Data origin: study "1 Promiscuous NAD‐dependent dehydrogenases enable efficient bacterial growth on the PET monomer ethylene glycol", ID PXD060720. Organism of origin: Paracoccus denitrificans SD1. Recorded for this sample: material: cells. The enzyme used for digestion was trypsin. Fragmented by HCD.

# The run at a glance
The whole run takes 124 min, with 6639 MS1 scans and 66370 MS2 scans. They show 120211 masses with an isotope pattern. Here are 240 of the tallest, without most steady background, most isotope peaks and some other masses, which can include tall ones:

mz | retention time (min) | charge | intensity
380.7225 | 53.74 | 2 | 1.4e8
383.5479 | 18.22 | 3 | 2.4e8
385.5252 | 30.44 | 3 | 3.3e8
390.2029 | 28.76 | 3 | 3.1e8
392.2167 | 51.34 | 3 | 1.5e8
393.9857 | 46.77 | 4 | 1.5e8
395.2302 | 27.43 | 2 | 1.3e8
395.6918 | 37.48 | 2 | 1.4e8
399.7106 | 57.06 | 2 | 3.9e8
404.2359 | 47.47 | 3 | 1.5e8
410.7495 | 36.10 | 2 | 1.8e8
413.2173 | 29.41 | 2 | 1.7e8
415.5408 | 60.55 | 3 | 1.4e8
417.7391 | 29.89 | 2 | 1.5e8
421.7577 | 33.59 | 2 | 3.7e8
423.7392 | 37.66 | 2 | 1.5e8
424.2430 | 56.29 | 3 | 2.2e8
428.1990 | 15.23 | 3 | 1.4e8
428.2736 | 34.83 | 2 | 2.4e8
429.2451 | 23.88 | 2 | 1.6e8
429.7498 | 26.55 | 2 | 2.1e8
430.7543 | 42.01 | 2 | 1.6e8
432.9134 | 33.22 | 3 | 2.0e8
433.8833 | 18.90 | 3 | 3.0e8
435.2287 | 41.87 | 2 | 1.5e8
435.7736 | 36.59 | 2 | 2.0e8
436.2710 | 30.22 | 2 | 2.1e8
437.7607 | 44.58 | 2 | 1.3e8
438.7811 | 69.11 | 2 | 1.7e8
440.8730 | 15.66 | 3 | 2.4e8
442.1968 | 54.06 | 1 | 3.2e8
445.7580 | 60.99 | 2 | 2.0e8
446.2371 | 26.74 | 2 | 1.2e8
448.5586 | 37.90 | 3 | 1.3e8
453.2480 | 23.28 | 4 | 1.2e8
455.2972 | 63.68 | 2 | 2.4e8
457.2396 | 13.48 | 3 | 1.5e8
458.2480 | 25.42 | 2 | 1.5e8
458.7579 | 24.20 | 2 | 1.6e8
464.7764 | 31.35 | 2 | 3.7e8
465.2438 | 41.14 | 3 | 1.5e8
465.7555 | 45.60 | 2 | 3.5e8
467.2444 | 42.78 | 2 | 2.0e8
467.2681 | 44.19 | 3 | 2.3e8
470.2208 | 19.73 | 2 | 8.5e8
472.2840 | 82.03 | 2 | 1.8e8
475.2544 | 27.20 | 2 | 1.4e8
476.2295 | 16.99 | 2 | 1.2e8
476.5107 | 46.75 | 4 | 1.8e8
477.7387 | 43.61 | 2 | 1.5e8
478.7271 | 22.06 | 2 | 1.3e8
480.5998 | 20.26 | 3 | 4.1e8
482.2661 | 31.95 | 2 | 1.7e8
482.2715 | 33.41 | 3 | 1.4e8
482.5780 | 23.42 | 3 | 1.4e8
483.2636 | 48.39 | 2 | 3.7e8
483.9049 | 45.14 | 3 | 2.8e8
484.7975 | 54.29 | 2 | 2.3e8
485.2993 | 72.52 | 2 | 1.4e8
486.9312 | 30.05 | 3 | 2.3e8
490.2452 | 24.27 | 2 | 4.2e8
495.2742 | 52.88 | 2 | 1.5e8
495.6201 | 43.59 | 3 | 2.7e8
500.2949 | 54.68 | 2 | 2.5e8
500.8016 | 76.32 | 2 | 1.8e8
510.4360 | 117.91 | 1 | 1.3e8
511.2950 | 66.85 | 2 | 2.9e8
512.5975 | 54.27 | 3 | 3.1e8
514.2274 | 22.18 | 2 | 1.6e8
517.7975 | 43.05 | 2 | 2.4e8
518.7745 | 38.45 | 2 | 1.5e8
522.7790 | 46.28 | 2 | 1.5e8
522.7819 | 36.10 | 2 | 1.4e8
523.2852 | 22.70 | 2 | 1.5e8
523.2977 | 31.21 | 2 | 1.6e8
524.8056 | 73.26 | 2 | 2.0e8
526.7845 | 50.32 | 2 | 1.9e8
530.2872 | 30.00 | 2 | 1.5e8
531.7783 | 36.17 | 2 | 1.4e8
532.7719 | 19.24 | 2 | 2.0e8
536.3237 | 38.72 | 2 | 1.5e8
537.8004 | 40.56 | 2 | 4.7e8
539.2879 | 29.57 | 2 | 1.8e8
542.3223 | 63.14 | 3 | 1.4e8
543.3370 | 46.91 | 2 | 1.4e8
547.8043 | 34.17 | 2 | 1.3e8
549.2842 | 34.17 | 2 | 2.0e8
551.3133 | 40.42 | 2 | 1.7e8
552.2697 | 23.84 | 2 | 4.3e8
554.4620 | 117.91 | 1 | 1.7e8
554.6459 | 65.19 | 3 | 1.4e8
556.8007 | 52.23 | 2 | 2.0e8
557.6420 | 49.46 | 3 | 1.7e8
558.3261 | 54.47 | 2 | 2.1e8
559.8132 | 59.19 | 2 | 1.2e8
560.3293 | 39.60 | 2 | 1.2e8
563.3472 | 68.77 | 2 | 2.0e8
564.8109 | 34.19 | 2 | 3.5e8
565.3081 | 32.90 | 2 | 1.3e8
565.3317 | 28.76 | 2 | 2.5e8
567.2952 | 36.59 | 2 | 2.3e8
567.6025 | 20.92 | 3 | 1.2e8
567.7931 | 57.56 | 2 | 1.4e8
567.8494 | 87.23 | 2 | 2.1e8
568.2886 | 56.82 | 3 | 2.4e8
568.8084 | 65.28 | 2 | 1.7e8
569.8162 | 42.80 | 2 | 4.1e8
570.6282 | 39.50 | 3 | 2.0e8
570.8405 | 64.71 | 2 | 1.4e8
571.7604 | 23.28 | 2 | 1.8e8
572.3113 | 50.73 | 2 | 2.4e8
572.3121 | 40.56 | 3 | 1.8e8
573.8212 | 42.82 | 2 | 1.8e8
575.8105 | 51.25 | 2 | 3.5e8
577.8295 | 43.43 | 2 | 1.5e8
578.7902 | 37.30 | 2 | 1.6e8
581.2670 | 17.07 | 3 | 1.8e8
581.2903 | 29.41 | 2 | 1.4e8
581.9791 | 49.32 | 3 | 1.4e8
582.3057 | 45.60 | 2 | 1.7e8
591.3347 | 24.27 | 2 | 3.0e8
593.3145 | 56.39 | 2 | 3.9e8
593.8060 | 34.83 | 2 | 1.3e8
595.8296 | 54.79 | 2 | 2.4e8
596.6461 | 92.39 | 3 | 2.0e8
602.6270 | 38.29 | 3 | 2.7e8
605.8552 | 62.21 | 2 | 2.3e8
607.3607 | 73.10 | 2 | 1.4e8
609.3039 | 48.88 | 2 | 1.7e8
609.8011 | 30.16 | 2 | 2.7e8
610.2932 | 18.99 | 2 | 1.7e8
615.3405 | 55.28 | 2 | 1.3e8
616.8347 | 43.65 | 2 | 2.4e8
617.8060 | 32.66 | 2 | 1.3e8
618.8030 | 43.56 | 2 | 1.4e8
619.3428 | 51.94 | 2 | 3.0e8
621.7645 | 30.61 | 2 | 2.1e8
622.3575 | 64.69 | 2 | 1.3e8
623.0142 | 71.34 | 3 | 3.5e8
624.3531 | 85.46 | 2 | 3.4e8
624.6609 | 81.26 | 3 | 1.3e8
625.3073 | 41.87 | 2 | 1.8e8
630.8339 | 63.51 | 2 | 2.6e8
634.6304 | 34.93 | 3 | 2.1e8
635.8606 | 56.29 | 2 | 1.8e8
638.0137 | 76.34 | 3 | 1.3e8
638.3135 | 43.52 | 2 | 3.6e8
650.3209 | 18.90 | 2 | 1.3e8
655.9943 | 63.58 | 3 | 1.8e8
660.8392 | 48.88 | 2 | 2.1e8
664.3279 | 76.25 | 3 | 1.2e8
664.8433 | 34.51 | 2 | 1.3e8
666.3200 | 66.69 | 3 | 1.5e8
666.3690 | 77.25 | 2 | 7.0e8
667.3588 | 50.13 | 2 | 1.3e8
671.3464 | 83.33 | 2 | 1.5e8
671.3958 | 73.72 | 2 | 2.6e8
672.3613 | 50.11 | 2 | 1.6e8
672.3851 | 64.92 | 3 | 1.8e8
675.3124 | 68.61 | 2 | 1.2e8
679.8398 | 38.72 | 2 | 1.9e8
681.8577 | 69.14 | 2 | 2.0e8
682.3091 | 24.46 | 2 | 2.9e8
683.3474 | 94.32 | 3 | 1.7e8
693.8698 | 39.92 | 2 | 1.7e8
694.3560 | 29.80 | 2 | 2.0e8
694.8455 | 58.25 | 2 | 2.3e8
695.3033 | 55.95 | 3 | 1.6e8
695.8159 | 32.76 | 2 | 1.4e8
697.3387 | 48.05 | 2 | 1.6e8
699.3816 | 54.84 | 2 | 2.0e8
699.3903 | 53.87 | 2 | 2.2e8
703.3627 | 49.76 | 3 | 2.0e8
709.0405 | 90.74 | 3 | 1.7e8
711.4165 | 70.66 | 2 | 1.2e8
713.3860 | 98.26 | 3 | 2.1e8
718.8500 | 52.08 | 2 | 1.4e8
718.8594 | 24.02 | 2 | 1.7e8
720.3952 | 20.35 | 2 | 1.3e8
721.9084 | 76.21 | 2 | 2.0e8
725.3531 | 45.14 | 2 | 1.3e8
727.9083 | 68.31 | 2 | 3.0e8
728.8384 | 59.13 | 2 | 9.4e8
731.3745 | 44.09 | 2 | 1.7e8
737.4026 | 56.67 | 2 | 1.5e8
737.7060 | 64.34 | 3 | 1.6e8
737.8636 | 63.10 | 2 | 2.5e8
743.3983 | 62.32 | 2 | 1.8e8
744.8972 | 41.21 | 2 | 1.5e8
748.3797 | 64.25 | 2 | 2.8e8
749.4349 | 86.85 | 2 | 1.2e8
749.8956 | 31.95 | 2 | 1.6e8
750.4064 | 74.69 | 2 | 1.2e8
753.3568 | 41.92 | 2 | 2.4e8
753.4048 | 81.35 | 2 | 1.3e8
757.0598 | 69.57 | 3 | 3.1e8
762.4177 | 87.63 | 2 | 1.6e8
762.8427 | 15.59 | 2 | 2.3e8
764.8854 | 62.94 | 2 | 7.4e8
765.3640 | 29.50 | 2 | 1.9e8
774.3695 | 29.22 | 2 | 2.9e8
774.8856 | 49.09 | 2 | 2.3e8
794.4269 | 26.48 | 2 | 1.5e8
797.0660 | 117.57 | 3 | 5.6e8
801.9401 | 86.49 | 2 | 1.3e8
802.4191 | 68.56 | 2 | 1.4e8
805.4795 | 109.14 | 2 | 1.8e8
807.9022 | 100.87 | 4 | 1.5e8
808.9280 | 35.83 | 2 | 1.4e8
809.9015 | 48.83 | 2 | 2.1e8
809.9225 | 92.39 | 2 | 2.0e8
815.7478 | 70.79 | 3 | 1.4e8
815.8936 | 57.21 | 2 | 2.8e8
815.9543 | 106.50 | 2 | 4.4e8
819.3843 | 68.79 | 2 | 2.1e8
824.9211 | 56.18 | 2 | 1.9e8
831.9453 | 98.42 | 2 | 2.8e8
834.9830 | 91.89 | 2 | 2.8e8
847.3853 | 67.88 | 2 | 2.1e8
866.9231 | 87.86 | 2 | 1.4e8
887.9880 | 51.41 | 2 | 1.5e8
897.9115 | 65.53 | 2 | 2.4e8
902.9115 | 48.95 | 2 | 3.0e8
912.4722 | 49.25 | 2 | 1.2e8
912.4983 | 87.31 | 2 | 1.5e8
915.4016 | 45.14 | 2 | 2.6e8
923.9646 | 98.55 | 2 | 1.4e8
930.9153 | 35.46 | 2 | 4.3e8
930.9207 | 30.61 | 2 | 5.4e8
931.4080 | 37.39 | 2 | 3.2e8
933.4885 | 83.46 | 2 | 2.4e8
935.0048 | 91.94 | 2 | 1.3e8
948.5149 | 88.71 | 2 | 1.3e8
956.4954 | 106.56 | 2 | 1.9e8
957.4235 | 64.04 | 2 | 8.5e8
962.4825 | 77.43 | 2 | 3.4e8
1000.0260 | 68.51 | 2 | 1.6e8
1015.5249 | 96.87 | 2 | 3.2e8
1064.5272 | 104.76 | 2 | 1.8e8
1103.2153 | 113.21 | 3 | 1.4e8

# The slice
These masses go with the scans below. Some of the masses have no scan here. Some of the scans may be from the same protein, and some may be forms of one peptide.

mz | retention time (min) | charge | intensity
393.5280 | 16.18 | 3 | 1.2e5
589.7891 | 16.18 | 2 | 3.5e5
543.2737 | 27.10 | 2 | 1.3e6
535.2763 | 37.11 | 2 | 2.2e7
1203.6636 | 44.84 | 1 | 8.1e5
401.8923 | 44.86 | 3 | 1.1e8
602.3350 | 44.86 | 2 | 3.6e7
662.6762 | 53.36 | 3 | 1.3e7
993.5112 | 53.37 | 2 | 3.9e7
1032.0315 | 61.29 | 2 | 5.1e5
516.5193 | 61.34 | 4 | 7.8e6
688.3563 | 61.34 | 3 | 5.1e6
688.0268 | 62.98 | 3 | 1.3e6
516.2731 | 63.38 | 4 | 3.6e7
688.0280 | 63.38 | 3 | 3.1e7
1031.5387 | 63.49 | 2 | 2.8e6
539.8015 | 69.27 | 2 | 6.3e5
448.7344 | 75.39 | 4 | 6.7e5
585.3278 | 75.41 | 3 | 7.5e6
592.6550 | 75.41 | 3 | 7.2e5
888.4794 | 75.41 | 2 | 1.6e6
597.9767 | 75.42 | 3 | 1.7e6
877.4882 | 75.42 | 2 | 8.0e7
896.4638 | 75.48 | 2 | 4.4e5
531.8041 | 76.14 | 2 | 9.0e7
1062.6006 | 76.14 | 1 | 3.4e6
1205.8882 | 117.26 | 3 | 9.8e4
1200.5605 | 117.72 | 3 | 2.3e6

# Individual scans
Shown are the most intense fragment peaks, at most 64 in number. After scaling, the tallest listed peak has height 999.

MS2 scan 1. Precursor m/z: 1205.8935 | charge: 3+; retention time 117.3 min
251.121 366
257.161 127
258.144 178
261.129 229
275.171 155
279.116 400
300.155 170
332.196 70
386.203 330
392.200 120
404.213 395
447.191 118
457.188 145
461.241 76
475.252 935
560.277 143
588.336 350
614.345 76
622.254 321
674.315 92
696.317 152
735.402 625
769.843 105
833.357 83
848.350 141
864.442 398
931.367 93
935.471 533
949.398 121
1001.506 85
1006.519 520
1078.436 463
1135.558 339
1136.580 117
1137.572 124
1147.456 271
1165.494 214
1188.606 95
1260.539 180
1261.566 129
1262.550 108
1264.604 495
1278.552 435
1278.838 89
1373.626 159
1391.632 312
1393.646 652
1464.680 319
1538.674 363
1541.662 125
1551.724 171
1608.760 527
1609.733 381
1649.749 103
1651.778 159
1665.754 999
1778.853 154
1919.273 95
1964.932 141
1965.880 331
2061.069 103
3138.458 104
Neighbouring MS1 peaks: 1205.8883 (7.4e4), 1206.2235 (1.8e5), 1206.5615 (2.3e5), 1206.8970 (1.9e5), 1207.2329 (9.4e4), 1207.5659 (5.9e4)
Fragment assignments: 275.171 = y2; 404.213 = y3; 475.252 = y4; 588.336 = y5; 735.402 = y6; 864.442 = y7; 935.471 = y8; 1006.519 = y9; 1135.558 = y10; 1264.604 = y11; 1393.646 = y12; 1464.680 = y13; 1551.724 = y14; 1665.754 = y16; 1778.853 = y17; 1964.932 = y19; 279.116 = b2; 392.200 = b3; 622.254 = b5; 848.350 = b7; 949.398 = b8; 1078.436 = b9; 1278.552 = b11; 1391.632 = b12; 1538.674 = b13; 1651.778 = b14; 257.161 = y2-H2O; 258.144 = y2-NH3; 386.203 = y3-H2O; 1147.456 = b10-H2O; 1260.539 = b11-H2O; 1373.626 = b12-H2O; 251.121 = a2; 261.129 = int(IM(+15.99)); 300.155 = int(IGE); 332.196 = int(FLA); 447.191 = int(M(+15.99)IGE); 461.241 = int(SIIM(+15.99))
Proposed peptide: MFLDDPETESIIM(+15.99)IGEIGGSAEEEAAEFLAEQK
Match probability: 0.99
Protein: Succinate--CoA ligase [ADP-forming] subunit alpha (sucD, A1AZH6)

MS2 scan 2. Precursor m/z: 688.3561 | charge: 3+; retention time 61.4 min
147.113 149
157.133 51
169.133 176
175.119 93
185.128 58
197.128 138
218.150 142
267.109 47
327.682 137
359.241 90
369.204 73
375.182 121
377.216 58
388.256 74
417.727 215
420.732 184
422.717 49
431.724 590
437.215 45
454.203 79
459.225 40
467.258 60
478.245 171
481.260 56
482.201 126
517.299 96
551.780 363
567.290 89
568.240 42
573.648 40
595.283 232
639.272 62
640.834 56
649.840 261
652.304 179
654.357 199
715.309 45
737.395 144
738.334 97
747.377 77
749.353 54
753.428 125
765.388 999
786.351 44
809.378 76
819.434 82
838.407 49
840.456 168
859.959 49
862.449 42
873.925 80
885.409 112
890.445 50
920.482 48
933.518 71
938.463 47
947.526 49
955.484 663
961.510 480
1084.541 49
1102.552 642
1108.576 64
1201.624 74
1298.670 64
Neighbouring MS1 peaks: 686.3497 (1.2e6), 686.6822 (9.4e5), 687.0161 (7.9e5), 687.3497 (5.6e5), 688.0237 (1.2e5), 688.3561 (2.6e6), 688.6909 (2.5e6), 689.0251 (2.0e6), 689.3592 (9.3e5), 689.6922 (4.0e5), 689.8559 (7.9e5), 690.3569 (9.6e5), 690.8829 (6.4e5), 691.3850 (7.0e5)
Fragment assignments: 147.113 = y1; 218.150 = y2; 388.256 = y4; 517.299 = y5; 654.357 = y6; 327.682 = y6^2; 753.428 = y7; 377.216 = y7^2; 840.456 = y8; 420.732 = y8^2; 955.484 = y9; 478.245 = y9^2; 1102.552 = y10; 551.780 = y10^2; 1201.624 = y11; 1298.670 = y12; 649.840 = y12^2; 859.959 = y16^2; 482.201 = b5; 595.283 = b6; 652.304 = b7; 765.388 = b8; 862.449 = b9; 431.724 = b9^2; 961.510 = b10; 481.260 = b10^2; 1108.576 = b11; 838.407 = b16^2; 873.925 = b17^2; 938.463 = y9-NH3; 1084.541 = y10-H2O; 640.834 = y12-H2O^2; 747.377 = b8-H2O; 422.717 = b9-H2O^2; 454.203 = a5; 567.290 = a6; 737.395 = a8; 933.518 = a10; 169.133 = int(PV-CO); 197.128 = int(PV); 267.109 = int(EH); 437.215 = int(EHLG); 459.225 = int(PVFN(+0.98))
Proposed peptide: GGTEHLGLPVFN(+0.98)SVHEAVAK
Match probability: 0.99
Protein: Succinate--CoA ligase [ADP-forming] subunit alpha (sucD, A1AZH6)

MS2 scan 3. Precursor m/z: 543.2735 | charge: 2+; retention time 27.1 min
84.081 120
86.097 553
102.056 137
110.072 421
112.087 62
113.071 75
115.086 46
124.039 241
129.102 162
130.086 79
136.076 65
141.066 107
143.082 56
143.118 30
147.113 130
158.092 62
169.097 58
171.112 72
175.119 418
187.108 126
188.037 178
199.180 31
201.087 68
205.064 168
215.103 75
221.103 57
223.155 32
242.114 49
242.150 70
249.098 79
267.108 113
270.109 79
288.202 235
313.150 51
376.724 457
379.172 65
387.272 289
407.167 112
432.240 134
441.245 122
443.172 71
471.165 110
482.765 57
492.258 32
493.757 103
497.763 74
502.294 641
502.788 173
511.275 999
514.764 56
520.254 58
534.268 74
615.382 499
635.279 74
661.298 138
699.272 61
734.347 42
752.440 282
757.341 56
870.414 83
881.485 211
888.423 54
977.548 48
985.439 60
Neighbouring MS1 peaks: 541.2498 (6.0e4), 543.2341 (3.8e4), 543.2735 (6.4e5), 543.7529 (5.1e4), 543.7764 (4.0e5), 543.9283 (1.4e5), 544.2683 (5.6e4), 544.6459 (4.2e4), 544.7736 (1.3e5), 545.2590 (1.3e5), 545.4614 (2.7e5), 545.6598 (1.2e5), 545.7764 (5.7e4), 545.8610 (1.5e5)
Fragment assignments: 175.119 = y1; 288.202 = y2; 387.272 = y3; 502.294 = y4; 615.382 = y5; 752.440 = y6; 376.724 = y6^2; 881.485 = y7; 441.245 = y7^2; 514.764 = y8^2; 205.064 = b2; 471.165 = b4; 699.272 = b6; 158.092 = y1-NH3; 432.240 = y7-H2O^2; 482.765 = y8-CH4SO^2; 141.066 = b2-CH4SO; 270.109 = b3-CH4SO; 407.167 = b4-CH4SO; 520.254 = b5-CH4SO; 635.279 = b6-CH4SO; 734.347 = b7-CH4SO; 443.172 = a4; 511.275 = precursor-CH4SO^2; 534.268 = precursor-H2O^2; 187.108 = int(DV-CO); 215.103 = int(DV); 249.098 = int(EH-H2O); 267.108 = int(EH); 86.097 = Imm-L/I; 102.056 = Imm-E; 110.072 = Imm-H; 112.087 = Imm-R-NH3
Proposed peptide: GM(+15.99)EHIDVLR
Match probability: 0.99
Protein: Succinate--CoA ligase [ADP-forming] subunit alpha (sucD, A1AZH6)

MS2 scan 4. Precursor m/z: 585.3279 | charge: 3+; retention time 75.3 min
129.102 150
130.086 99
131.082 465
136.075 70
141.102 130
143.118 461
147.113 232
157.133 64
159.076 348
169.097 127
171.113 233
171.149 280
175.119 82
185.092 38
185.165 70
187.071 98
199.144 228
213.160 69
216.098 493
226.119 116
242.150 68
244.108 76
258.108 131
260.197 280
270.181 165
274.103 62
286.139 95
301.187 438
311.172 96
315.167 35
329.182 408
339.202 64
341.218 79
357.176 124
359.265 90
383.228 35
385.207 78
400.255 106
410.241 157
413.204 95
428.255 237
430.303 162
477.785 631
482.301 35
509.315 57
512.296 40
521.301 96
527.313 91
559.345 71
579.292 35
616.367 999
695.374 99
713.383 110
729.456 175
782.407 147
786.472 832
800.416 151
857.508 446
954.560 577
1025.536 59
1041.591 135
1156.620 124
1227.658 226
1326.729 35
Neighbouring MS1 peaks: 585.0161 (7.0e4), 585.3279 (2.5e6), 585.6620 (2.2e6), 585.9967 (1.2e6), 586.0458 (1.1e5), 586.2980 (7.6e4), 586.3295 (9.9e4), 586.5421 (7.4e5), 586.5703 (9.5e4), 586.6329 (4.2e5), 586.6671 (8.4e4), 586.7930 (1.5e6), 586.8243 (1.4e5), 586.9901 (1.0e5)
Fragment assignments: 147.113 = y1; 260.197 = y2; 359.265 = y3; 430.303 = y4; 559.345 = y5; 616.367 = y6; 729.456 = y7; 786.472 = y8; 857.508 = y9; 954.560 = y10; 477.785 = y10^2; 1041.591 = y11; 521.301 = y11^2; 1156.620 = y12; 1227.658 = y13; 1326.729 = y14; 159.076 = b2; 216.098 = b3; 329.182 = b4; 428.255 = b5; 527.313 = b6; 713.383 = b8; 800.416 = b9; 129.102 = y1-H2O; 130.086 = y1-NH3; 512.296 = y11-H2O^2; 311.172 = b4-H2O; 410.241 = b5-H2O; 695.374 = b8-H2O; 782.407 = b9-H2O; 131.082 = a2; 301.187 = a4; 400.255 = a5; 141.102 = int(PA-CO); 143.118 = int(GI-CO); 169.097 = int(PA); 171.113 = int(GI); 171.149 = int(VV-CO); 185.092 = int(SP); 185.165 = int(IV-CO); 187.071 = int(AD); 199.144 = int(VV); 213.160 = int(IV); 226.119 = int(PAG); 242.150 = int(AGI); 258.108 = int(GEA); 270.181 = int(GIV); 274.103 = int(ADS); 286.139 = int(VAD); 339.202 = int(PAGL); 341.218 = int(AGIV); 357.176 = int(GLGE); 385.207 = int(VVAD)
Proposed peptide: SAGIVVADSPAGLGEAVLK
Match probability: 0.99
Protein: Succinate--CoA ligase [ADP-forming] subunit alpha (sucD, A1AZH6)

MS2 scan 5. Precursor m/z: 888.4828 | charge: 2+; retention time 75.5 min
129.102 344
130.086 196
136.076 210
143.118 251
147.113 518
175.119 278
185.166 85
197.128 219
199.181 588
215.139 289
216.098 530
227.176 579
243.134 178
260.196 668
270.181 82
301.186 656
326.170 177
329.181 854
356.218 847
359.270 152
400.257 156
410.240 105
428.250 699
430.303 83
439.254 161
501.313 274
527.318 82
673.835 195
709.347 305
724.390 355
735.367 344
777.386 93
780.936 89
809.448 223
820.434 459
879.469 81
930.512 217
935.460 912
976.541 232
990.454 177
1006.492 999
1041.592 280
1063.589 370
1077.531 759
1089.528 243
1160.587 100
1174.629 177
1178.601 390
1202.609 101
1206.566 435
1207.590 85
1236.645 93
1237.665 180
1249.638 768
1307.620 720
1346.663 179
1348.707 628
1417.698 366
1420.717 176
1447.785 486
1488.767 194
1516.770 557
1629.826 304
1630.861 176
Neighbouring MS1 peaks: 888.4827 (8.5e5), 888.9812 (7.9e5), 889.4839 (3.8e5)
Compared with scan 4, the neutral mass is about 21.99 Da heavier. The peaks in common include scan 4's b4, b5, b6, y1, y2, y3, y4 and y11. Moved by the same mass: that scan's b8 to 735.367, y12 to 1178.601, y13 to 1249.638, y14 to 1348.707.
Fragment assignments: 147.113 = y1; 260.196 = y2; 359.270 = y3; 430.303 = y4; 1041.592 = y11; 1178.601 = y12; 1249.638 = y13; 1348.707 = y14; 1447.785 = y15; 724.390 = y15^2; 780.936 = y16^2; 809.448 = y17^2; 216.098 = b3; 329.181 = b4; 428.250 = b5; 527.318 = b6; 735.367 = b8; 1160.587 = b13; 1346.663 = b15; 1417.698 = b16; 1516.770 = b17; 1629.826 = b18; 129.102 = y1-H2O; 130.086 = y1-NH3; 410.240 = b5-H2O; 301.186 = a4; 400.257 = a5; 1488.767 = a17; 879.469 = precursor-H2O^2; 270.181 = int(GIV)
Proposed peptide: SAGIVVADSPAGLGEAVLK plus a sodium ion in place of a proton (+21.982 Da), site not determined
Match probability: 0.90
Protein: Succinate--CoA ligase [ADP-forming] subunit alpha (sucD, A1AZH6)

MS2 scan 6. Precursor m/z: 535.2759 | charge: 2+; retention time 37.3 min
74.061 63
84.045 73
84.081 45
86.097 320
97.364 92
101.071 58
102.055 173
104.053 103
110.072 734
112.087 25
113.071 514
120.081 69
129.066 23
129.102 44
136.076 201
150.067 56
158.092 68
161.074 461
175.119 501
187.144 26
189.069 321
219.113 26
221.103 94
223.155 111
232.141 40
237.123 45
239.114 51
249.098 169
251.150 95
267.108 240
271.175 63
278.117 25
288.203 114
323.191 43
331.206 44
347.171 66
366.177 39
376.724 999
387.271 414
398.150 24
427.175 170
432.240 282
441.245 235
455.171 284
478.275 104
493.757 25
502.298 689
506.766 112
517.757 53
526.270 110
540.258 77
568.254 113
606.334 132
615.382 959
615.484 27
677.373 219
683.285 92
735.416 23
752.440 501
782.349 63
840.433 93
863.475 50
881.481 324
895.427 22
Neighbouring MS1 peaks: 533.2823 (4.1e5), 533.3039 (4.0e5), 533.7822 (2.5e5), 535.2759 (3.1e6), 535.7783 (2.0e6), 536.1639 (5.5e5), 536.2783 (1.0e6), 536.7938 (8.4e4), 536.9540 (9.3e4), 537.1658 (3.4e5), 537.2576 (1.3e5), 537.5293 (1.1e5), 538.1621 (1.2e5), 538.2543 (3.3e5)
Against scan 3, this peptide measures about 16.00 Da lighter. Recurring here: scan 3's y2, y3, y4, y5, y6, y6^2, y7 and y7^2. Moved by the same mass, divided by the ion's charge: scan 3's b2 to 189.069, b4 to 455.171, b6 to 683.285, y8^2 to 506.766.
Fragment assignments: 175.119 = y1; 288.203 = y2; 387.271 = y3; 502.298 = y4; 615.382 = y5; 752.440 = y6; 376.724 = y6^2; 881.481 = y7; 441.245 = y7^2; 506.766 = y8^2; 189.069 = b2; 455.171 = b4; 568.254 = b5; 683.285 = b6; 782.349 = b7; 895.427 = b8; 158.092 = y1-NH3; 271.175 = y2-NH3; 735.416 = y6-NH3; 863.475 = y7-H2O; 432.240 = y7-H2O^2; 161.074 = a2; 427.175 = a4; 540.258 = a5; 526.270 = precursor-H2O^2; 223.155 = int(HI-CO); 239.114 = int(EH-CO); 249.098 = int(EH-H2O); 251.150 = int(HI); 267.108 = int(EH); 366.177 = int(HID); 398.150 = int(MEH); 84.045 = Imm-E-H2O; 86.097 = Imm-L/I; 102.055 = Imm-E; 104.053 = Imm-M; 110.072 = Imm-H; 112.087 = Imm-R-NH3
Proposed peptide: GMEHIDVLR
Match probability: 0.99
Protein: Succinate--CoA ligase [ADP-forming] subunit alpha (sucD, A1AZH6)

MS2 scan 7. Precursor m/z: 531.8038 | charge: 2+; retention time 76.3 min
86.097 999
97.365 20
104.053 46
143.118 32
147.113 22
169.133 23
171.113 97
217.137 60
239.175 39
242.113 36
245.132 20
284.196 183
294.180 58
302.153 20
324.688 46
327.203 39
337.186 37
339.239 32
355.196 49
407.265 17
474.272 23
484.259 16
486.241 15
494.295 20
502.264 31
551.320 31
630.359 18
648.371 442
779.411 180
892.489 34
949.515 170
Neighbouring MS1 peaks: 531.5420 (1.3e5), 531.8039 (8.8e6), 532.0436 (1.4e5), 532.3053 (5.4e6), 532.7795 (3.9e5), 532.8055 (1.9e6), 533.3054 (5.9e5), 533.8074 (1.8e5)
Fragment assignments: 147.113 = y1; 294.180 = y2; 407.265 = y3; 494.295 = y4; 551.320 = y5; 648.371 = y6; 324.688 = y6^2; 779.411 = y7; 892.489 = y8; 949.515 = y9; 171.113 = b2; 284.196 = b3; 630.359 = y6-H2O; 143.118 = a2; 217.137 = int(IM-CO); 242.113 = int(PGS); 245.132 = int(IM); 302.153 = int(GIM); 355.196 = int(PGSI); 502.264 = int(PGSIF); 86.097 = Imm-L/I; 104.053 = Imm-M
Proposed peptide: IGIMPGSIFK
Match probability: 0.99
Protein: Succinate--CoA ligase [ADP-forming] subunit alpha (sucD, A1AZH6)

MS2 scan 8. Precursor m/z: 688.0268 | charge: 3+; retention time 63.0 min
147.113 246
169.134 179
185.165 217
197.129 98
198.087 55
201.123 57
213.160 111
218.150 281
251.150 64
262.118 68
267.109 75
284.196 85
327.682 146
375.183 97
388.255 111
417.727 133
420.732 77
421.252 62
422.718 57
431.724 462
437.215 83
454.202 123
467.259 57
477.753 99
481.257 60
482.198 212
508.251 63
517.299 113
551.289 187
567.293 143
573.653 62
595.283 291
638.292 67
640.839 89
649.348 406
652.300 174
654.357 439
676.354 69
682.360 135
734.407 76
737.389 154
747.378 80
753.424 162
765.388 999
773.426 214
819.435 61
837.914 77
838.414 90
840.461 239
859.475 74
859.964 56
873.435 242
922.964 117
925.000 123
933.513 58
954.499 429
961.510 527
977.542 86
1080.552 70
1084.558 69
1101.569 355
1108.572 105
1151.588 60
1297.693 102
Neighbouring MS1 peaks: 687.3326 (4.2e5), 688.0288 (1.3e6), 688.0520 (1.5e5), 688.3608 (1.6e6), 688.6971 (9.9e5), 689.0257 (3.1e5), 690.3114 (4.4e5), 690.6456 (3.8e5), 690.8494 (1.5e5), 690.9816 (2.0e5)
Compared with scan 2, the neutral mass is about 0.99 Da lighter. Recurring here: scan 2's y2, y4, y5, y6, y6^2, y7, y8 and y8^2. Shifted by that mass, divided by the ion's charge: that scan's b16^2 to 837.914, b17^2 to 873.435, y9 to 954.499, y9^2 to 477.753, y10 to 1101.569.
Fragment assignments: 147.113 = y1; 218.150 = y2; 388.255 = y4; 517.299 = y5; 654.357 = y6; 327.682 = y6^2; 753.424 = y7; 840.461 = y8; 420.732 = y8^2; 954.499 = y9; 477.753 = y9^2; 1101.569 = y10; 551.289 = y10^2; 1297.693 = y12; 649.348 = y12^2; 734.407 = y14^2; 859.475 = y16^2; 482.198 = b5; 595.283 = b6; 652.300 = b7; 765.388 = b8; 431.724 = b9^2; 961.510 = b10; 481.257 = b10^2; 1108.572 = b11; 837.914 = b16^2; 873.435 = b17^2; 922.964 = b18^2; 201.123 = y2-NH3; 640.839 = y12-NH3^2; 198.087 = b3-H2O; 747.378 = b8-H2O; 422.718 = b9-H2O^2; 454.202 = a5; 737.389 = a8; 933.513 = a10; 169.134 = int(PV-CO); 197.129 = int(PV); 251.150 = int(HL); 262.118 = int(FN); 267.109 = int(EH); 284.196 = int(LGL); 437.215 = int(EHLG); 838.414 = b16^2 M+1
Proposed peptide: GGTEHLGLPVFNSVHEAVAK
Match probability: 0.99
Protein: Succinate--CoA ligase [ADP-forming] subunit alpha (sucD, A1AZH6)

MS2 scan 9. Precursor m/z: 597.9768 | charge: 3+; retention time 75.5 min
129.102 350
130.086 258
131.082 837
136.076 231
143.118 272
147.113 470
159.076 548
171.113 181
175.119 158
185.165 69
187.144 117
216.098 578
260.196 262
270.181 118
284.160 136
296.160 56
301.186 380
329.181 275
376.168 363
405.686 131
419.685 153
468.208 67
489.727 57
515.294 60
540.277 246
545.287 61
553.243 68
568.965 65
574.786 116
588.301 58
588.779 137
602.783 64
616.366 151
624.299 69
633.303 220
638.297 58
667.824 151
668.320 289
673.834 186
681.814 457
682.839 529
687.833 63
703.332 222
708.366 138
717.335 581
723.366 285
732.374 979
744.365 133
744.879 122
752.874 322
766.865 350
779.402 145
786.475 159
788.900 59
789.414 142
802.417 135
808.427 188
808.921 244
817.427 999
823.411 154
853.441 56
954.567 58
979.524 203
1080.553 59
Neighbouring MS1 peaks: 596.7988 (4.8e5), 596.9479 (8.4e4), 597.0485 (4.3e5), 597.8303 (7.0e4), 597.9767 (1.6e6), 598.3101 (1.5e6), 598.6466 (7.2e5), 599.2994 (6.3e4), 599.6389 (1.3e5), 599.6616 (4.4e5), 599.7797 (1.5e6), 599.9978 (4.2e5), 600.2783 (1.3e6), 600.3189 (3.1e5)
Relative to scan 4, this peptide measures about 37.95 Da heavier. The peaks in common include scan 4's b2, b3, b4, y1, y2, y6, y8 and y10.
Fragment assignments: 147.113 = y1; 260.196 = y2; 616.366 = y6; 786.475 = y8; 954.567 = y10; 633.303 = y13^2; 682.839 = y14^2; 732.374 = y15^2; 817.427 = y17^2; 545.287 = y17^3; 568.965 = y18^3; 159.076 = b2; 216.098 = b3; 329.181 = b4; 129.102 = y1-H2O; 130.086 = y1-NH3; 588.779 = y12-H2O^2; 624.299 = y13-H2O^2; 673.834 = y14-H2O^2; 723.366 = y15-H2O^2; 808.427 = y17-H2O^2; 808.921 = y17-NH3^2; 131.082 = a2; 301.186 = a4; 143.118 = int(GI-CO); 171.113 = int(GI); 270.181 = int(GIV)
Proposed peptide: SAGIVVADSPAGLGEAVLK, carrying a calcium ion in place of two protons (+37.947 Da) at an undetermined site
Match probability: 0.90
Protein: Succinate--CoA ligase [ADP-forming] subunit alpha (sucD, A1AZH6)

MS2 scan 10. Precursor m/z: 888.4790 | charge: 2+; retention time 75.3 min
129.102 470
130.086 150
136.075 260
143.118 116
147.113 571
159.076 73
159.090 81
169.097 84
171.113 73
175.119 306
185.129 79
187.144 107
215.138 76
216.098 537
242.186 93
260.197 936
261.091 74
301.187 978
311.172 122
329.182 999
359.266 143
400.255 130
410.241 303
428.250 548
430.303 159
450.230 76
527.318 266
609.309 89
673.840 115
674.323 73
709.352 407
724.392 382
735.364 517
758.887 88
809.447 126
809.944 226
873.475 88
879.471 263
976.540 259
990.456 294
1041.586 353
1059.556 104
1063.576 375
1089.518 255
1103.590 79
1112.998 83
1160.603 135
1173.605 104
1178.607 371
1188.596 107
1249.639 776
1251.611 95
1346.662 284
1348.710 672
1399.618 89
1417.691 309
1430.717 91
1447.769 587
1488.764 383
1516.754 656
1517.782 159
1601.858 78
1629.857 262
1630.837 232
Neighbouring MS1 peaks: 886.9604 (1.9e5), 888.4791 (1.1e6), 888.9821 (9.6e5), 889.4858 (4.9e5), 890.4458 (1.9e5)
Same precursor as scan 5 and at about the same time. The peaks in common include that scan's y4, y11, y12, y13, y14, y15, y15^2 and y17^2.
Fragment assignments: 147.113 = y1; 260.197 = y2; 359.266 = y3; 430.303 = y4; 1041.586 = y11; 1178.607 = y12; 1249.639 = y13; 1348.710 = y14; 1447.769 = y15; 724.392 = y15^2; 809.447 = y17^2; 159.076 = b2; 216.098 = b3; 329.182 = b4; 428.250 = b5; 527.318 = b6; 735.364 = b8; 1160.603 = b13; 1346.662 = b15; 1417.691 = b16; 1516.754 = b17; 1629.857 = b18; 129.102 = y1-H2O; 130.086 = y1-NH3; 242.186 = y2-H2O; 311.172 = b4-H2O; 410.241 = b5-H2O; 301.187 = a4; 400.255 = a5; 1488.764 = a17; 1601.858 = a18; 879.471 = precursor-H2O^2; 143.118 = int(GI-CO); 169.097 = int(PA); 171.113 = int(GI); 809.944 = y17^2 M+1
Proposed peptide: SAGIVVADSPAGLGEAVLK with a sodium ion in place of a proton (+21.982 Da); the site is not settled
Match probability: 0.90
Protein: Succinate--CoA ligase [ADP-forming] subunit alpha (sucD, A1AZH6)

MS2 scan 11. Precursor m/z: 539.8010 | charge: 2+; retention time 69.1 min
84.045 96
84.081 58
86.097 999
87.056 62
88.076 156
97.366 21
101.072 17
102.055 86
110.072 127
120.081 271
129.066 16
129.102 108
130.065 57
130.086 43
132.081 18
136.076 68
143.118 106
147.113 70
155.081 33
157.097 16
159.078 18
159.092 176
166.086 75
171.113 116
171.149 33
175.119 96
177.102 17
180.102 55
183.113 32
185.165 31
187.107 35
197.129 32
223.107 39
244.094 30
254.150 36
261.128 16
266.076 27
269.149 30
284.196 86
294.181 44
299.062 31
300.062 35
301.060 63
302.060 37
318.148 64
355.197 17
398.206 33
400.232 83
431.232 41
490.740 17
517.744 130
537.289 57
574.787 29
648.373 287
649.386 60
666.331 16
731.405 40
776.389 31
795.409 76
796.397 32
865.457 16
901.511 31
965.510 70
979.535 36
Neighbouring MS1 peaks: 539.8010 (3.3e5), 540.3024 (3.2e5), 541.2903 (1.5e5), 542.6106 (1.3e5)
Against scan 7, the neutral mass is about 15.99 Da heavier. Recurring here: that scan's b2, b3, y1, y2 and y6. Shifted by that mass: scan 7's y7 to 795.409, y9 to 965.510.
Fragment assignments: 147.113 = y1; 294.181 = y2; 648.373 = y6; 795.409 = y7; 398.206 = y7^2; 965.510 = y9; 171.113 = b2; 284.196 = b3; 431.232 = b4; 129.102 = y1-H2O; 130.086 = y1-NH3; 731.405 = y7-CH4SO; 901.511 = y9-CH4SO; 143.118 = a2; 155.081 = int(PG); 261.128 = int(IM(+15.99)); 318.148 = int(GIM(+15.99)); 355.197 = int(PGSI); 84.081 = Imm-K-NH3; 86.097 = Imm-L/I; 120.081 = Imm-F
Proposed peptide: IGIM(+15.99)PGSIFK
Match probability: 0.99
Protein: Succinate--CoA ligase [ADP-forming] subunit alpha (sucD, A1AZH6)

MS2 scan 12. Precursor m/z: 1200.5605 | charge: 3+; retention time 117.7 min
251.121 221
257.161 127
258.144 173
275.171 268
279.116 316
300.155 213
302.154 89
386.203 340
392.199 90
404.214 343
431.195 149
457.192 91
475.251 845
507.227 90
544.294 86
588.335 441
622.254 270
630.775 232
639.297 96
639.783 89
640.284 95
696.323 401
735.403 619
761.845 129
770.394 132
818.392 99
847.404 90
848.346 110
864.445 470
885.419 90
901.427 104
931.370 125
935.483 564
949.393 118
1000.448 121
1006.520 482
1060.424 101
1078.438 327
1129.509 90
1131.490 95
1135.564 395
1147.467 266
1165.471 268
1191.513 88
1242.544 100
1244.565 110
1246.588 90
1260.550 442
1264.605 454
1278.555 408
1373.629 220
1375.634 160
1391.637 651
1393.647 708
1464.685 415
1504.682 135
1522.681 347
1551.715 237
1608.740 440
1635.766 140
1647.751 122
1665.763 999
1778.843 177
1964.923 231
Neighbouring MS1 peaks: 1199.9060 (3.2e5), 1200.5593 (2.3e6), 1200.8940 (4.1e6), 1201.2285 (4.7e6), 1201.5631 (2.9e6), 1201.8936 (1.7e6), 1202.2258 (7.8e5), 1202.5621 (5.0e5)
Compared with scan 1, this peptide measures about 16.00 Da lighter. Shared peaks include that scan's y10, y11, y12, y13, y14, y16, y17 and y19. Shifted by that mass: scan 1's b13 to 1522.681, b14 to 1635.766.
Fragment assignments: 275.171 = y2; 404.214 = y3; 475.251 = y4; 588.335 = y5; 735.403 = y6; 864.445 = y7; 935.483 = y8; 1006.520 = y9; 1135.564 = y10; 1264.605 = y11; 1393.647 = y12; 1464.685 = y13; 1551.715 = y14; 1608.740 = y15; 1665.763 = y16; 1778.843 = y17; 1964.923 = y19; 279.116 = b2; 392.199 = b3; 507.227 = b4; 622.254 = b5; 848.346 = b7; 949.393 = b8; 1078.438 = b9; 1165.471 = b10; 1278.555 = b11; 1391.637 = b12; 1522.681 = b13; 1635.766 = b14; 257.161 = y2-H2O; 258.144 = y2-NH3; 386.203 = y3-H2O; 1246.588 = y11-H2O; 1375.634 = y12-H2O; 1647.751 = y16-H2O; 1060.424 = b9-H2O; 1147.467 = b10-H2O; 1260.550 = b11-H2O; 1373.629 = b12-H2O; 1504.682 = b13-H2O; 251.121 = a2; 300.155 = int(IGE); 302.154 = int(MIG); 431.195 = int(MIGE); 457.192 = int(PETE)
Proposed peptide: MFLDDPETESIIMIGEIGGSAEEEAAEFLAEQK
Match probability: 0.99
Protein: Succinate--CoA ligase [ADP-forming] subunit alpha (sucD, A1AZH6)

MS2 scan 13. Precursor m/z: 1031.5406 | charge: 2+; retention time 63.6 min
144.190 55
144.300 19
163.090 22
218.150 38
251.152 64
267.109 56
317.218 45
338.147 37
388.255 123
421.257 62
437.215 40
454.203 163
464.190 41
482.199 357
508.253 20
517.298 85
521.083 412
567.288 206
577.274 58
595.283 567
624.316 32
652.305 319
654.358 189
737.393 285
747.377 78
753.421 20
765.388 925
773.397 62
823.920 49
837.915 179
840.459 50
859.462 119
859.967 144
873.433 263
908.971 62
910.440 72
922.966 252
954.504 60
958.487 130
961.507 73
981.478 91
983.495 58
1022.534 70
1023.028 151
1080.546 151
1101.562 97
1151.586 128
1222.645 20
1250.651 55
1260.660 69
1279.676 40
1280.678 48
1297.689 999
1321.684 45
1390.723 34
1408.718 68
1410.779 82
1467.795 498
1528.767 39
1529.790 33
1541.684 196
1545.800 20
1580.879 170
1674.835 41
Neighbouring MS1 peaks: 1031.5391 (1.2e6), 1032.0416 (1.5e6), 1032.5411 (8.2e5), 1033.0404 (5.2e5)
The same neutral mass as scan 8, in a different charge state. Recurring here: scan 8's y5, y6, y7, y8, y9, y10, y12 and y16^2.
Fragment assignments: 218.150 = y2; 317.218 = y3; 388.255 = y4; 517.298 = y5; 654.358 = y6; 753.421 = y7; 840.459 = y8; 954.504 = y9; 1101.562 = y10; 1297.689 = y12; 1410.779 = y13; 1467.795 = y14; 1580.879 = y15; 859.462 = y16^2; 482.199 = b5; 595.283 = b6; 652.305 = b7; 765.388 = b8; 961.507 = b10; 1408.718 = b14; 773.397 = b15^2; 1674.835 = b16; 837.915 = b16^2; 873.433 = b17^2; 922.966 = b18^2; 958.487 = b19^2; 1279.676 = y12-H2O; 1280.678 = y12-NH3; 464.190 = b5-H2O; 577.274 = b6-H2O; 747.377 = b8-H2O; 1390.723 = b14-H2O; 1528.767 = b15-NH3; 454.203 = a5; 567.288 = a6; 737.393 = a8; 1022.534 = precursor-H2O^2; 1023.028 = precursor-NH3^2; 251.152 = int(HL); 267.109 = int(EH); 338.147 = int(HEA); 421.257 = int(HLGL); 437.215 = int(EHLG); 859.967 = y16^2 M+1
Proposed peptide: GGTEHLGLPVFNSVHEAVAK
Match probability: 0.99
Protein: Succinate--CoA ligase [ADP-forming] subunit alpha (sucD, A1AZH6)

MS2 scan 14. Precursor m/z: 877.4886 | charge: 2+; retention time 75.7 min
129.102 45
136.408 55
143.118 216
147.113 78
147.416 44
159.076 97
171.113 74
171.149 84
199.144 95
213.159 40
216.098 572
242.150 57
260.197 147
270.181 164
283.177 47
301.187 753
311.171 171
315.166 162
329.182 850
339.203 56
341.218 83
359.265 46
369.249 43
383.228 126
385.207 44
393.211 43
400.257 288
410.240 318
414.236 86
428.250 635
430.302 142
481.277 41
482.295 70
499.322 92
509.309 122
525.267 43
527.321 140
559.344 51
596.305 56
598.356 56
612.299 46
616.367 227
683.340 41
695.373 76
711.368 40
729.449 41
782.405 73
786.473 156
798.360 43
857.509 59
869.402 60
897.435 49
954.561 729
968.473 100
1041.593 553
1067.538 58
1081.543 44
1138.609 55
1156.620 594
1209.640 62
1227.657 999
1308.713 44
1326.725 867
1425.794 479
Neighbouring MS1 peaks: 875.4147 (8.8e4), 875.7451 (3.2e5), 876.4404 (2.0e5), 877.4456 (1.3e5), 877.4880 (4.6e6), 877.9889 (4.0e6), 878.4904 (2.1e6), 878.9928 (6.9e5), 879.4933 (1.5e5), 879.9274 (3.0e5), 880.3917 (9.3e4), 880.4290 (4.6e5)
The same neutral mass as scan 4, at another charge and at about the same time. The peaks in common include scan 4's y7, y8, y9, y10, y11, y12, y13 and y14.
Fragment assignments: 147.113 = y1; 260.197 = y2; 359.265 = y3; 430.302 = y4; 559.344 = y5; 616.367 = y6; 729.449 = y7; 786.473 = y8; 857.509 = y9; 954.561 = y10; 1041.593 = y11; 1156.620 = y12; 1227.657 = y13; 1326.725 = y14; 1425.794 = y15; 159.076 = b2; 216.098 = b3; 329.182 = b4; 428.250 = b5; 527.321 = b6; 598.356 = b7; 1138.609 = b13; 129.102 = y1-H2O; 1209.640 = y13-H2O; 1308.713 = y14-H2O; 311.171 = b4-H2O; 410.240 = b5-H2O; 509.309 = b6-H2O; 695.373 = b8-H2O; 782.405 = b9-H2O; 301.187 = a4; 400.257 = a5; 499.322 = a6; 143.118 = int(GI-CO); 171.113 = int(GI); 171.149 = int(VV-CO); 199.144 = int(VV); 213.159 = int(IV); 242.150 = int(AGI); 270.181 = int(GIV); 339.203 = int(PAGL); 341.218 = int(AGIV); 369.249 = int(GIVV); 385.207 = int(VVAD); 525.267 = int(PAGLGE)
Proposed peptide: SAGIVVADSPAGLGEAVLK
Match probability: 0.99
Protein: Succinate--CoA ligase [ADP-forming] subunit alpha (sucD, A1AZH6)

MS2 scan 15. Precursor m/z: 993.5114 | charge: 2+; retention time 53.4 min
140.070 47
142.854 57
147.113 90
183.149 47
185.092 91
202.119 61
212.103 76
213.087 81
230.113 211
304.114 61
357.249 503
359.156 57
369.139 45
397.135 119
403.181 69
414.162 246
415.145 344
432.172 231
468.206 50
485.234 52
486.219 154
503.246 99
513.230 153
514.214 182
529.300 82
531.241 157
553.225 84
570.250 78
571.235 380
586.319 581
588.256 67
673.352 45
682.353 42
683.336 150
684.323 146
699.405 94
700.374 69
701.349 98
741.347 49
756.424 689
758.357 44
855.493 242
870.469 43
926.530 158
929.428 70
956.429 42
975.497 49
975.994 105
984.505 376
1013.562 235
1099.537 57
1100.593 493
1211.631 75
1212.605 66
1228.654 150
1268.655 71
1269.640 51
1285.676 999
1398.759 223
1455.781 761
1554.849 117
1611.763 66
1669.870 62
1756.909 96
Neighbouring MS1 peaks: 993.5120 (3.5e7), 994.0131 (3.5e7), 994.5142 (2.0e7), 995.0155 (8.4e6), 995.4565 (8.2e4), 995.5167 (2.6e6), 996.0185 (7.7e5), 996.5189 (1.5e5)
Fragment assignments: 147.113 = y1; 357.249 = y3; 529.300 = y5; 586.319 = y6; 699.405 = y7; 756.424 = y8; 855.493 = y9; 926.530 = y10; 1013.562 = y11; 1100.593 = y12; 1228.654 = y13; 1285.676 = y14; 1398.759 = y15; 1455.781 = y16; 1554.849 = y17; 1669.870 = y18; 1756.909 = y19; 230.113 = b2; 432.172 = b4; 531.241 = b5; 588.256 = b6; 701.349 = b7; 1211.631 = y13-NH3; 1268.655 = y14-NH3; 212.103 = b2-H2O; 213.087 = b2-NH3; 414.162 = b4-H2O; 415.145 = b4-NH3; 513.230 = b5-H2O; 514.214 = b5-NH3; 570.250 = b6-H2O; 571.235 = b6-NH3; 683.336 = b7-H2O; 684.323 = b7-NH3; 741.347 = b8-NH3; 956.429 = b10-NH3; 1611.763 = b18-H2O; 202.119 = a2; 503.246 = a5; 673.352 = a7; 984.505 = precursor-H2O^2; 304.114 = int(TSD); 359.156 = int(SDVG); 403.181 = int(TSDV)
Proposed peptide: QTSDVGLGQSSAVGIGGDPIK
Match probability: 0.99
Protein: Succinate--CoA ligase [ADP-forming] subunit alpha (sucD, A1AZH6)

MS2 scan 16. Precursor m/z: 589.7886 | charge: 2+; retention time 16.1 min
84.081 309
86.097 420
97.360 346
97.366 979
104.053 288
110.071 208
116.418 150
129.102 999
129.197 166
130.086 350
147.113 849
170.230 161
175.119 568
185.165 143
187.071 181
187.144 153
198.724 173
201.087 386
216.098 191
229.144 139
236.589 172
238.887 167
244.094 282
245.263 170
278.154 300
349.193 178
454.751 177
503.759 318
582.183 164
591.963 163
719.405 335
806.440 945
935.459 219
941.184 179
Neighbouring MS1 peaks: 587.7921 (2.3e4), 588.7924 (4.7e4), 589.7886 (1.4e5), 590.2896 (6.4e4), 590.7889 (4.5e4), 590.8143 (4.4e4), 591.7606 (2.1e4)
Fragment assignments: 147.113 = y1; 278.154 = y2; 349.193 = y3; 719.405 = y6; 806.440 = y7; 503.759 = y9^2; 244.094 = b3; 129.102 = y1-H2O; 130.086 = y1-NH3; 216.098 = a3; 187.071 = int(DA); 201.087 = int(AE); 84.081 = Imm-K-NH3; 86.097 = Imm-L/I; 104.053 = Imm-M
Proposed peptide: GDAESKIEAMK
Match probability: 0.98
Protein: Succinate--CoA ligase [ADP-forming] subunit alpha (sucD, A1AZH6)

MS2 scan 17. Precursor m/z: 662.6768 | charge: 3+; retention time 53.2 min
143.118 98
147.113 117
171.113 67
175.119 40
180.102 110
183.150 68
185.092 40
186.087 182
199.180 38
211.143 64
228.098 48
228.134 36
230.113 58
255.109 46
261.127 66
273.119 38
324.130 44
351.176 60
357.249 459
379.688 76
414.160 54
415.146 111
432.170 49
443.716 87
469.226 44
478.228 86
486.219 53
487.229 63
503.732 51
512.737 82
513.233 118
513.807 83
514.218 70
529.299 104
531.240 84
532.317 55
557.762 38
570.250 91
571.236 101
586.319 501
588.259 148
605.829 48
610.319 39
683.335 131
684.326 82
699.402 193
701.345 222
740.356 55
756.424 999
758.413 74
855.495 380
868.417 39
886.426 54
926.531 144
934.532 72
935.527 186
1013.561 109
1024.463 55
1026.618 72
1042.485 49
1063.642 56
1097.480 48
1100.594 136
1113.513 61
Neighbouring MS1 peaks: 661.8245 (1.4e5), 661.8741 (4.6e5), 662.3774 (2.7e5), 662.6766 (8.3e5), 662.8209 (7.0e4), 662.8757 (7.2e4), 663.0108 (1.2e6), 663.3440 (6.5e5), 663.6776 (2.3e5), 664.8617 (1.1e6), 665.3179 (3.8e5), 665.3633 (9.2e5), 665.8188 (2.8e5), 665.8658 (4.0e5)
The same neutral mass as scan 15, at another charge and at about the same time. The peaks in common include that scan's y5, y6, y7, y8, y9, y10, y11 and y12.
Fragment assignments: 147.113 = y1; 357.249 = y3; 529.299 = y5; 586.319 = y6; 699.402 = y7; 756.424 = y8; 855.495 = y9; 926.531 = y10; 1013.561 = y11; 1100.594 = y12; 230.113 = b2; 432.170 = b4; 531.240 = b5; 588.259 = b6; 701.345 = b7; 886.426 = b9; 605.829 = y13-H2O^2; 414.160 = b4-H2O; 415.146 = b4-NH3; 513.233 = b5-H2O; 514.218 = b5-NH3; 570.250 = b6-H2O; 571.236 = b6-NH3; 683.335 = b7-H2O; 684.326 = b7-NH3; 740.356 = b8-H2O; 868.417 = b9-H2O; 1042.485 = b11-H2O; 1113.513 = b12-H2O; 143.118 = int(GL-CO); 171.113 = int(GL); 183.150 = int(PI-CO); 186.087 = int(GQ); 211.143 = int(PI); 228.134 = int(GLG); 255.109 = int(GQS-H2O); 273.119 = int(GQS)
Proposed peptide: QTSDVGLGQSSAVGIGGDPIK
Match probability: 0.99
Protein: Succinate--CoA ligase [ADP-forming] subunit alpha (sucD, A1AZH6)

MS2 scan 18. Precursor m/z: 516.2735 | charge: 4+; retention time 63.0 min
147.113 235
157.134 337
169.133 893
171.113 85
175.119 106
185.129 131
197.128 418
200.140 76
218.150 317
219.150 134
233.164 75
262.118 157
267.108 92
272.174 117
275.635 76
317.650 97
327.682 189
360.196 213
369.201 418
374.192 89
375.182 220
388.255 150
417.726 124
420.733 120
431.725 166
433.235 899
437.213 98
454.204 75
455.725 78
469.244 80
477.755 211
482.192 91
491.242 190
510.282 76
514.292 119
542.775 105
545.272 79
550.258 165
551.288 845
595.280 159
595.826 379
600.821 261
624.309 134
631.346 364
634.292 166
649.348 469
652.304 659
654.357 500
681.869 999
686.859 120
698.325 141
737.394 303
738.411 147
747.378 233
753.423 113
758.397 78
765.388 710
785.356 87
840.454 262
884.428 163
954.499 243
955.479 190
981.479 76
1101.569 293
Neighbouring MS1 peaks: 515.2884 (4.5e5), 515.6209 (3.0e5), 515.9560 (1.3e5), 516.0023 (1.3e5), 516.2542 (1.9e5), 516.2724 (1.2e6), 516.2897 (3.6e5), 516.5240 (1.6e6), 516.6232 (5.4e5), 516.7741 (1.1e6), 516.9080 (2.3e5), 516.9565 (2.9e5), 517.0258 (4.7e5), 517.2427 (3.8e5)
Same neutral mass as scan 13, in a different charge state. The peaks in common include that scan's b8, y2, y4, y6, y7, y8, y9 and y10.
Fragment assignments: 147.113 = y1; 218.150 = y2; 388.255 = y4; 654.357 = y6; 327.682 = y6^2; 753.423 = y7; 840.454 = y8; 420.733 = y8^2; 954.499 = y9; 477.755 = y9^2; 1101.569 = y10; 551.288 = y10^2; 600.821 = y11^2; 649.348 = y12^2; 433.235 = y12^3; 595.280 = b6; 652.304 = b7; 765.388 = b8; 431.725 = b9^2; 200.140 = y2-H2O; 469.244 = y9-NH3^2; 542.775 = y10-NH3^2; 634.292 = b7-H2O; 317.650 = b7-H2O^2; 747.378 = b8-H2O; 374.192 = b8-H2O^2; 624.309 = a7; 737.394 = a8; 169.133 = int(PV-CO); 171.113 = int(LG); 197.128 = int(PV); 262.118 = int(FN); 267.108 = int(EH); 437.213 = int(EHLG); 545.272 = int(PVFNS)
Proposed peptide: GGTEHLGLPVFNSVHEAVAK
Match probability: 0.99
Protein: Succinate--CoA ligase [ADP-forming] subunit alpha (sucD, A1AZH6)

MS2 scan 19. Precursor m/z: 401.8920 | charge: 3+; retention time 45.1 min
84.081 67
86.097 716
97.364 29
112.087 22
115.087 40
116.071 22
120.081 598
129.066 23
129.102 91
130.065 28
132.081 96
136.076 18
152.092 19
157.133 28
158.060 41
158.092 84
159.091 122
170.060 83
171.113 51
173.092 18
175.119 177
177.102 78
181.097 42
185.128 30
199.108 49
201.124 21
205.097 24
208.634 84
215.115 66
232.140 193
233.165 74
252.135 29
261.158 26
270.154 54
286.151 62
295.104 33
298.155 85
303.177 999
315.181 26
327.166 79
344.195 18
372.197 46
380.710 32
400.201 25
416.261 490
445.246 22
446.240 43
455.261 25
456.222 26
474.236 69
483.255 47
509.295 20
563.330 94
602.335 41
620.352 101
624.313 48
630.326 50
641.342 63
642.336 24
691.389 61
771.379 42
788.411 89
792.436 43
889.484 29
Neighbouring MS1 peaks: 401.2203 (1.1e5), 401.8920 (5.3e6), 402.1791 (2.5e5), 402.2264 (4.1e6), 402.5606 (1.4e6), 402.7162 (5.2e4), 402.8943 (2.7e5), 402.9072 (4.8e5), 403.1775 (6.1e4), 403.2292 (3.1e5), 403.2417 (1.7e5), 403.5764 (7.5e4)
Fragment assignments: 175.119 = y1; 232.140 = y2; 303.177 = y3; 152.092 = y3^2; 416.261 = y4; 208.634 = y4^2; 563.330 = y5; 620.352 = y6; 691.389 = y7; 792.436 = y8; 889.484 = y9; 445.246 = y9^2; 509.295 = y10^2; 315.181 = b2; 158.092 = b2^2; 641.342 = b6; 788.411 = b7; 215.115 = y2-NH3; 286.151 = y3-NH3; 298.155 = b2-NH3; 624.313 = b6-NH3; 771.379 = b7-NH3; 602.335 = precursor^2; 129.066 = int(AG); 157.133 = int(IA-CO); 171.113 = int(PT-CO); 173.092 = int(TA); 177.102 = int(GF-CO); 181.097 = int(PT-H2O); 185.128 = int(IA); 199.108 = int(PT); 205.097 = int(GF); 233.165 = int(FI-CO); 261.158 = int(FI); 327.166 = int(PTAG); 474.236 = int(PTAGF); 84.081 = Imm-K-NH3; 86.097 = Imm-L/I; 112.087 = Imm-R-NH3; 120.081 = Imm-F; 159.091 = Imm-W
Proposed peptide: WKPTAGFIAGR
Match probability: 0.99
Protein: Succinate--CoA ligase [ADP-forming] subunit alpha (sucD, A1AZH6)

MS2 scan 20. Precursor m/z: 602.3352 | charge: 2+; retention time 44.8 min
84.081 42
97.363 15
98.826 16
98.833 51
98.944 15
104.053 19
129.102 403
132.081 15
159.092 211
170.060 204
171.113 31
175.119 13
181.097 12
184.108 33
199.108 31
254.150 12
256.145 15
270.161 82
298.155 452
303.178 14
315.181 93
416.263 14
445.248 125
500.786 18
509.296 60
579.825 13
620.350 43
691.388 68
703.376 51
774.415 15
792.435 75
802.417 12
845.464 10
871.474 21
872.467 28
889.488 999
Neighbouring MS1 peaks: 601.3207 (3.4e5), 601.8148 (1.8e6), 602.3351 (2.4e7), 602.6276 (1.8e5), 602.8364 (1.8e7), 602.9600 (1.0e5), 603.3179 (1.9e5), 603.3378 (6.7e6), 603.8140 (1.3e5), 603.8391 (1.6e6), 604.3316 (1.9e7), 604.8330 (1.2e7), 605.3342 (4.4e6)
The same neutral mass as scan 19, at another charge and at about the same time. Shared peaks include that scan's y3, y4, y6, y7, y8, y9, y9^2 and y10^2.
Fragment assignments: 175.119 = y1; 303.178 = y3; 416.263 = y4; 620.350 = y6; 691.388 = y7; 792.435 = y8; 889.488 = y9; 445.248 = y9^2; 509.296 = y10^2; 315.181 = b2; 871.474 = y9-H2O; 872.467 = y9-NH3; 500.786 = y10-NH3^2; 298.155 = b2-NH3; 171.113 = int(PT-CO); 181.097 = int(PT-H2O); 199.108 = int(PT); 84.081 = Imm-K-NH3; 159.092 = Imm-W
Proposed peptide: WKPTAGFIAGR
Match probability: 0.99
Protein: Succinate--CoA ligase [ADP-forming] subunit alpha (sucD, A1AZH6)

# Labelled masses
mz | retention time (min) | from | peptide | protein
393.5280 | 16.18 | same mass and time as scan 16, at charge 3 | GDAESKIEAMK | sucD
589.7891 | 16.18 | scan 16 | GDAESKIEAMK | sucD
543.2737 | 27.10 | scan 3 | GM(+15.99)EHIDVLR | sucD
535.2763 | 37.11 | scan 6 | GMEHIDVLR | sucD
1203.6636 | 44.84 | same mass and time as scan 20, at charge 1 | WKPTAGFIAGR | sucD
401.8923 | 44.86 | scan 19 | WKPTAGFIAGR | sucD
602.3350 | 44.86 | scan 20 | WKPTAGFIAGR | sucD
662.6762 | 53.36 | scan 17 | QTSDVGLGQSSAVGIGGDPIK | sucD
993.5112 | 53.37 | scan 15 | QTSDVGLGQSSAVGIGGDPIK | sucD
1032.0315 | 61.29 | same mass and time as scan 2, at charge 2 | GGTEHLGLPVFN(+0.98)SVHEAVAK | sucD
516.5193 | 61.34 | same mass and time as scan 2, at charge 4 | GGTEHLGLPVFN(+0.98)SVHEAVAK | sucD
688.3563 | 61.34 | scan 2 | GGTEHLGLPVFN(+0.98)SVHEAVAK | sucD
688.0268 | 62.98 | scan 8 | GGTEHLGLPVFNSVHEAVAK | sucD
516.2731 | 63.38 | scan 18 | GGTEHLGLPVFNSVHEAVAK | sucD
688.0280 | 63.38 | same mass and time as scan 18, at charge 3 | GGTEHLGLPVFNSVHEAVAK | sucD
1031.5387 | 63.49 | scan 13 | GGTEHLGLPVFNSVHEAVAK | sucD
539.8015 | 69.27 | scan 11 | IGIM(+15.99)PGSIFK | sucD
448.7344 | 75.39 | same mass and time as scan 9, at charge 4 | SAGIVVADSPAGLGEAVLK plus a calcium ion in place of two protons (+37.947 Da), site not determined | sucD
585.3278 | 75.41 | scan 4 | SAGIVVADSPAGLGEAVLK | sucD
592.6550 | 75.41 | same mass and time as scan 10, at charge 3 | SAGIVVADSPAGLGEAVLK, carrying a sodium ion in place of a proton (+21.982 Da) at an undetermined site | sucD
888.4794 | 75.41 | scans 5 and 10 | SAGIVVADSPAGLGEAVLK + a sodium ion in place of a proton (+21.982 Da) (site open) | sucD
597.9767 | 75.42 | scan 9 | SAGIVVADSPAGLGEAVLK with a calcium ion in place of two protons (+37.947 Da); the site is not settled | sucD
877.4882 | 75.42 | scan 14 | SAGIVVADSPAGLGEAVLK | sucD
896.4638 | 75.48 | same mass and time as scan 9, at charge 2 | SAGIVVADSPAGLGEAVLK, carrying a calcium ion in place of two protons (+37.947 Da) at an undetermined site | sucD
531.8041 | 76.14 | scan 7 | IGIMPGSIFK | sucD
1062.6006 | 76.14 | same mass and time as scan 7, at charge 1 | IGIMPGSIFK | sucD
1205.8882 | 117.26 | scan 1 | MFLDDPETESIIM(+15.99)IGEIGGSAEEEAAEFLAEQK | sucD
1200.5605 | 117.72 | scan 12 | MFLDDPETESIIMIGEIGGSAEEEAAEFLAEQK | sucD

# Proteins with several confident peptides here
- Scans 1, 2, 3, 4, 5, 6, 7, 8, 9, 10, 11, 12, 13, 14, 15, 16, 17, 18, 19 and 20: 8 peptides of Succinate--CoA ligase [ADP-forming] subunit alpha (sucD, A1AZH6). These scans cover residues 44-63, 135-144, 164-226, 231-241 and 261-290 of its 294 residues.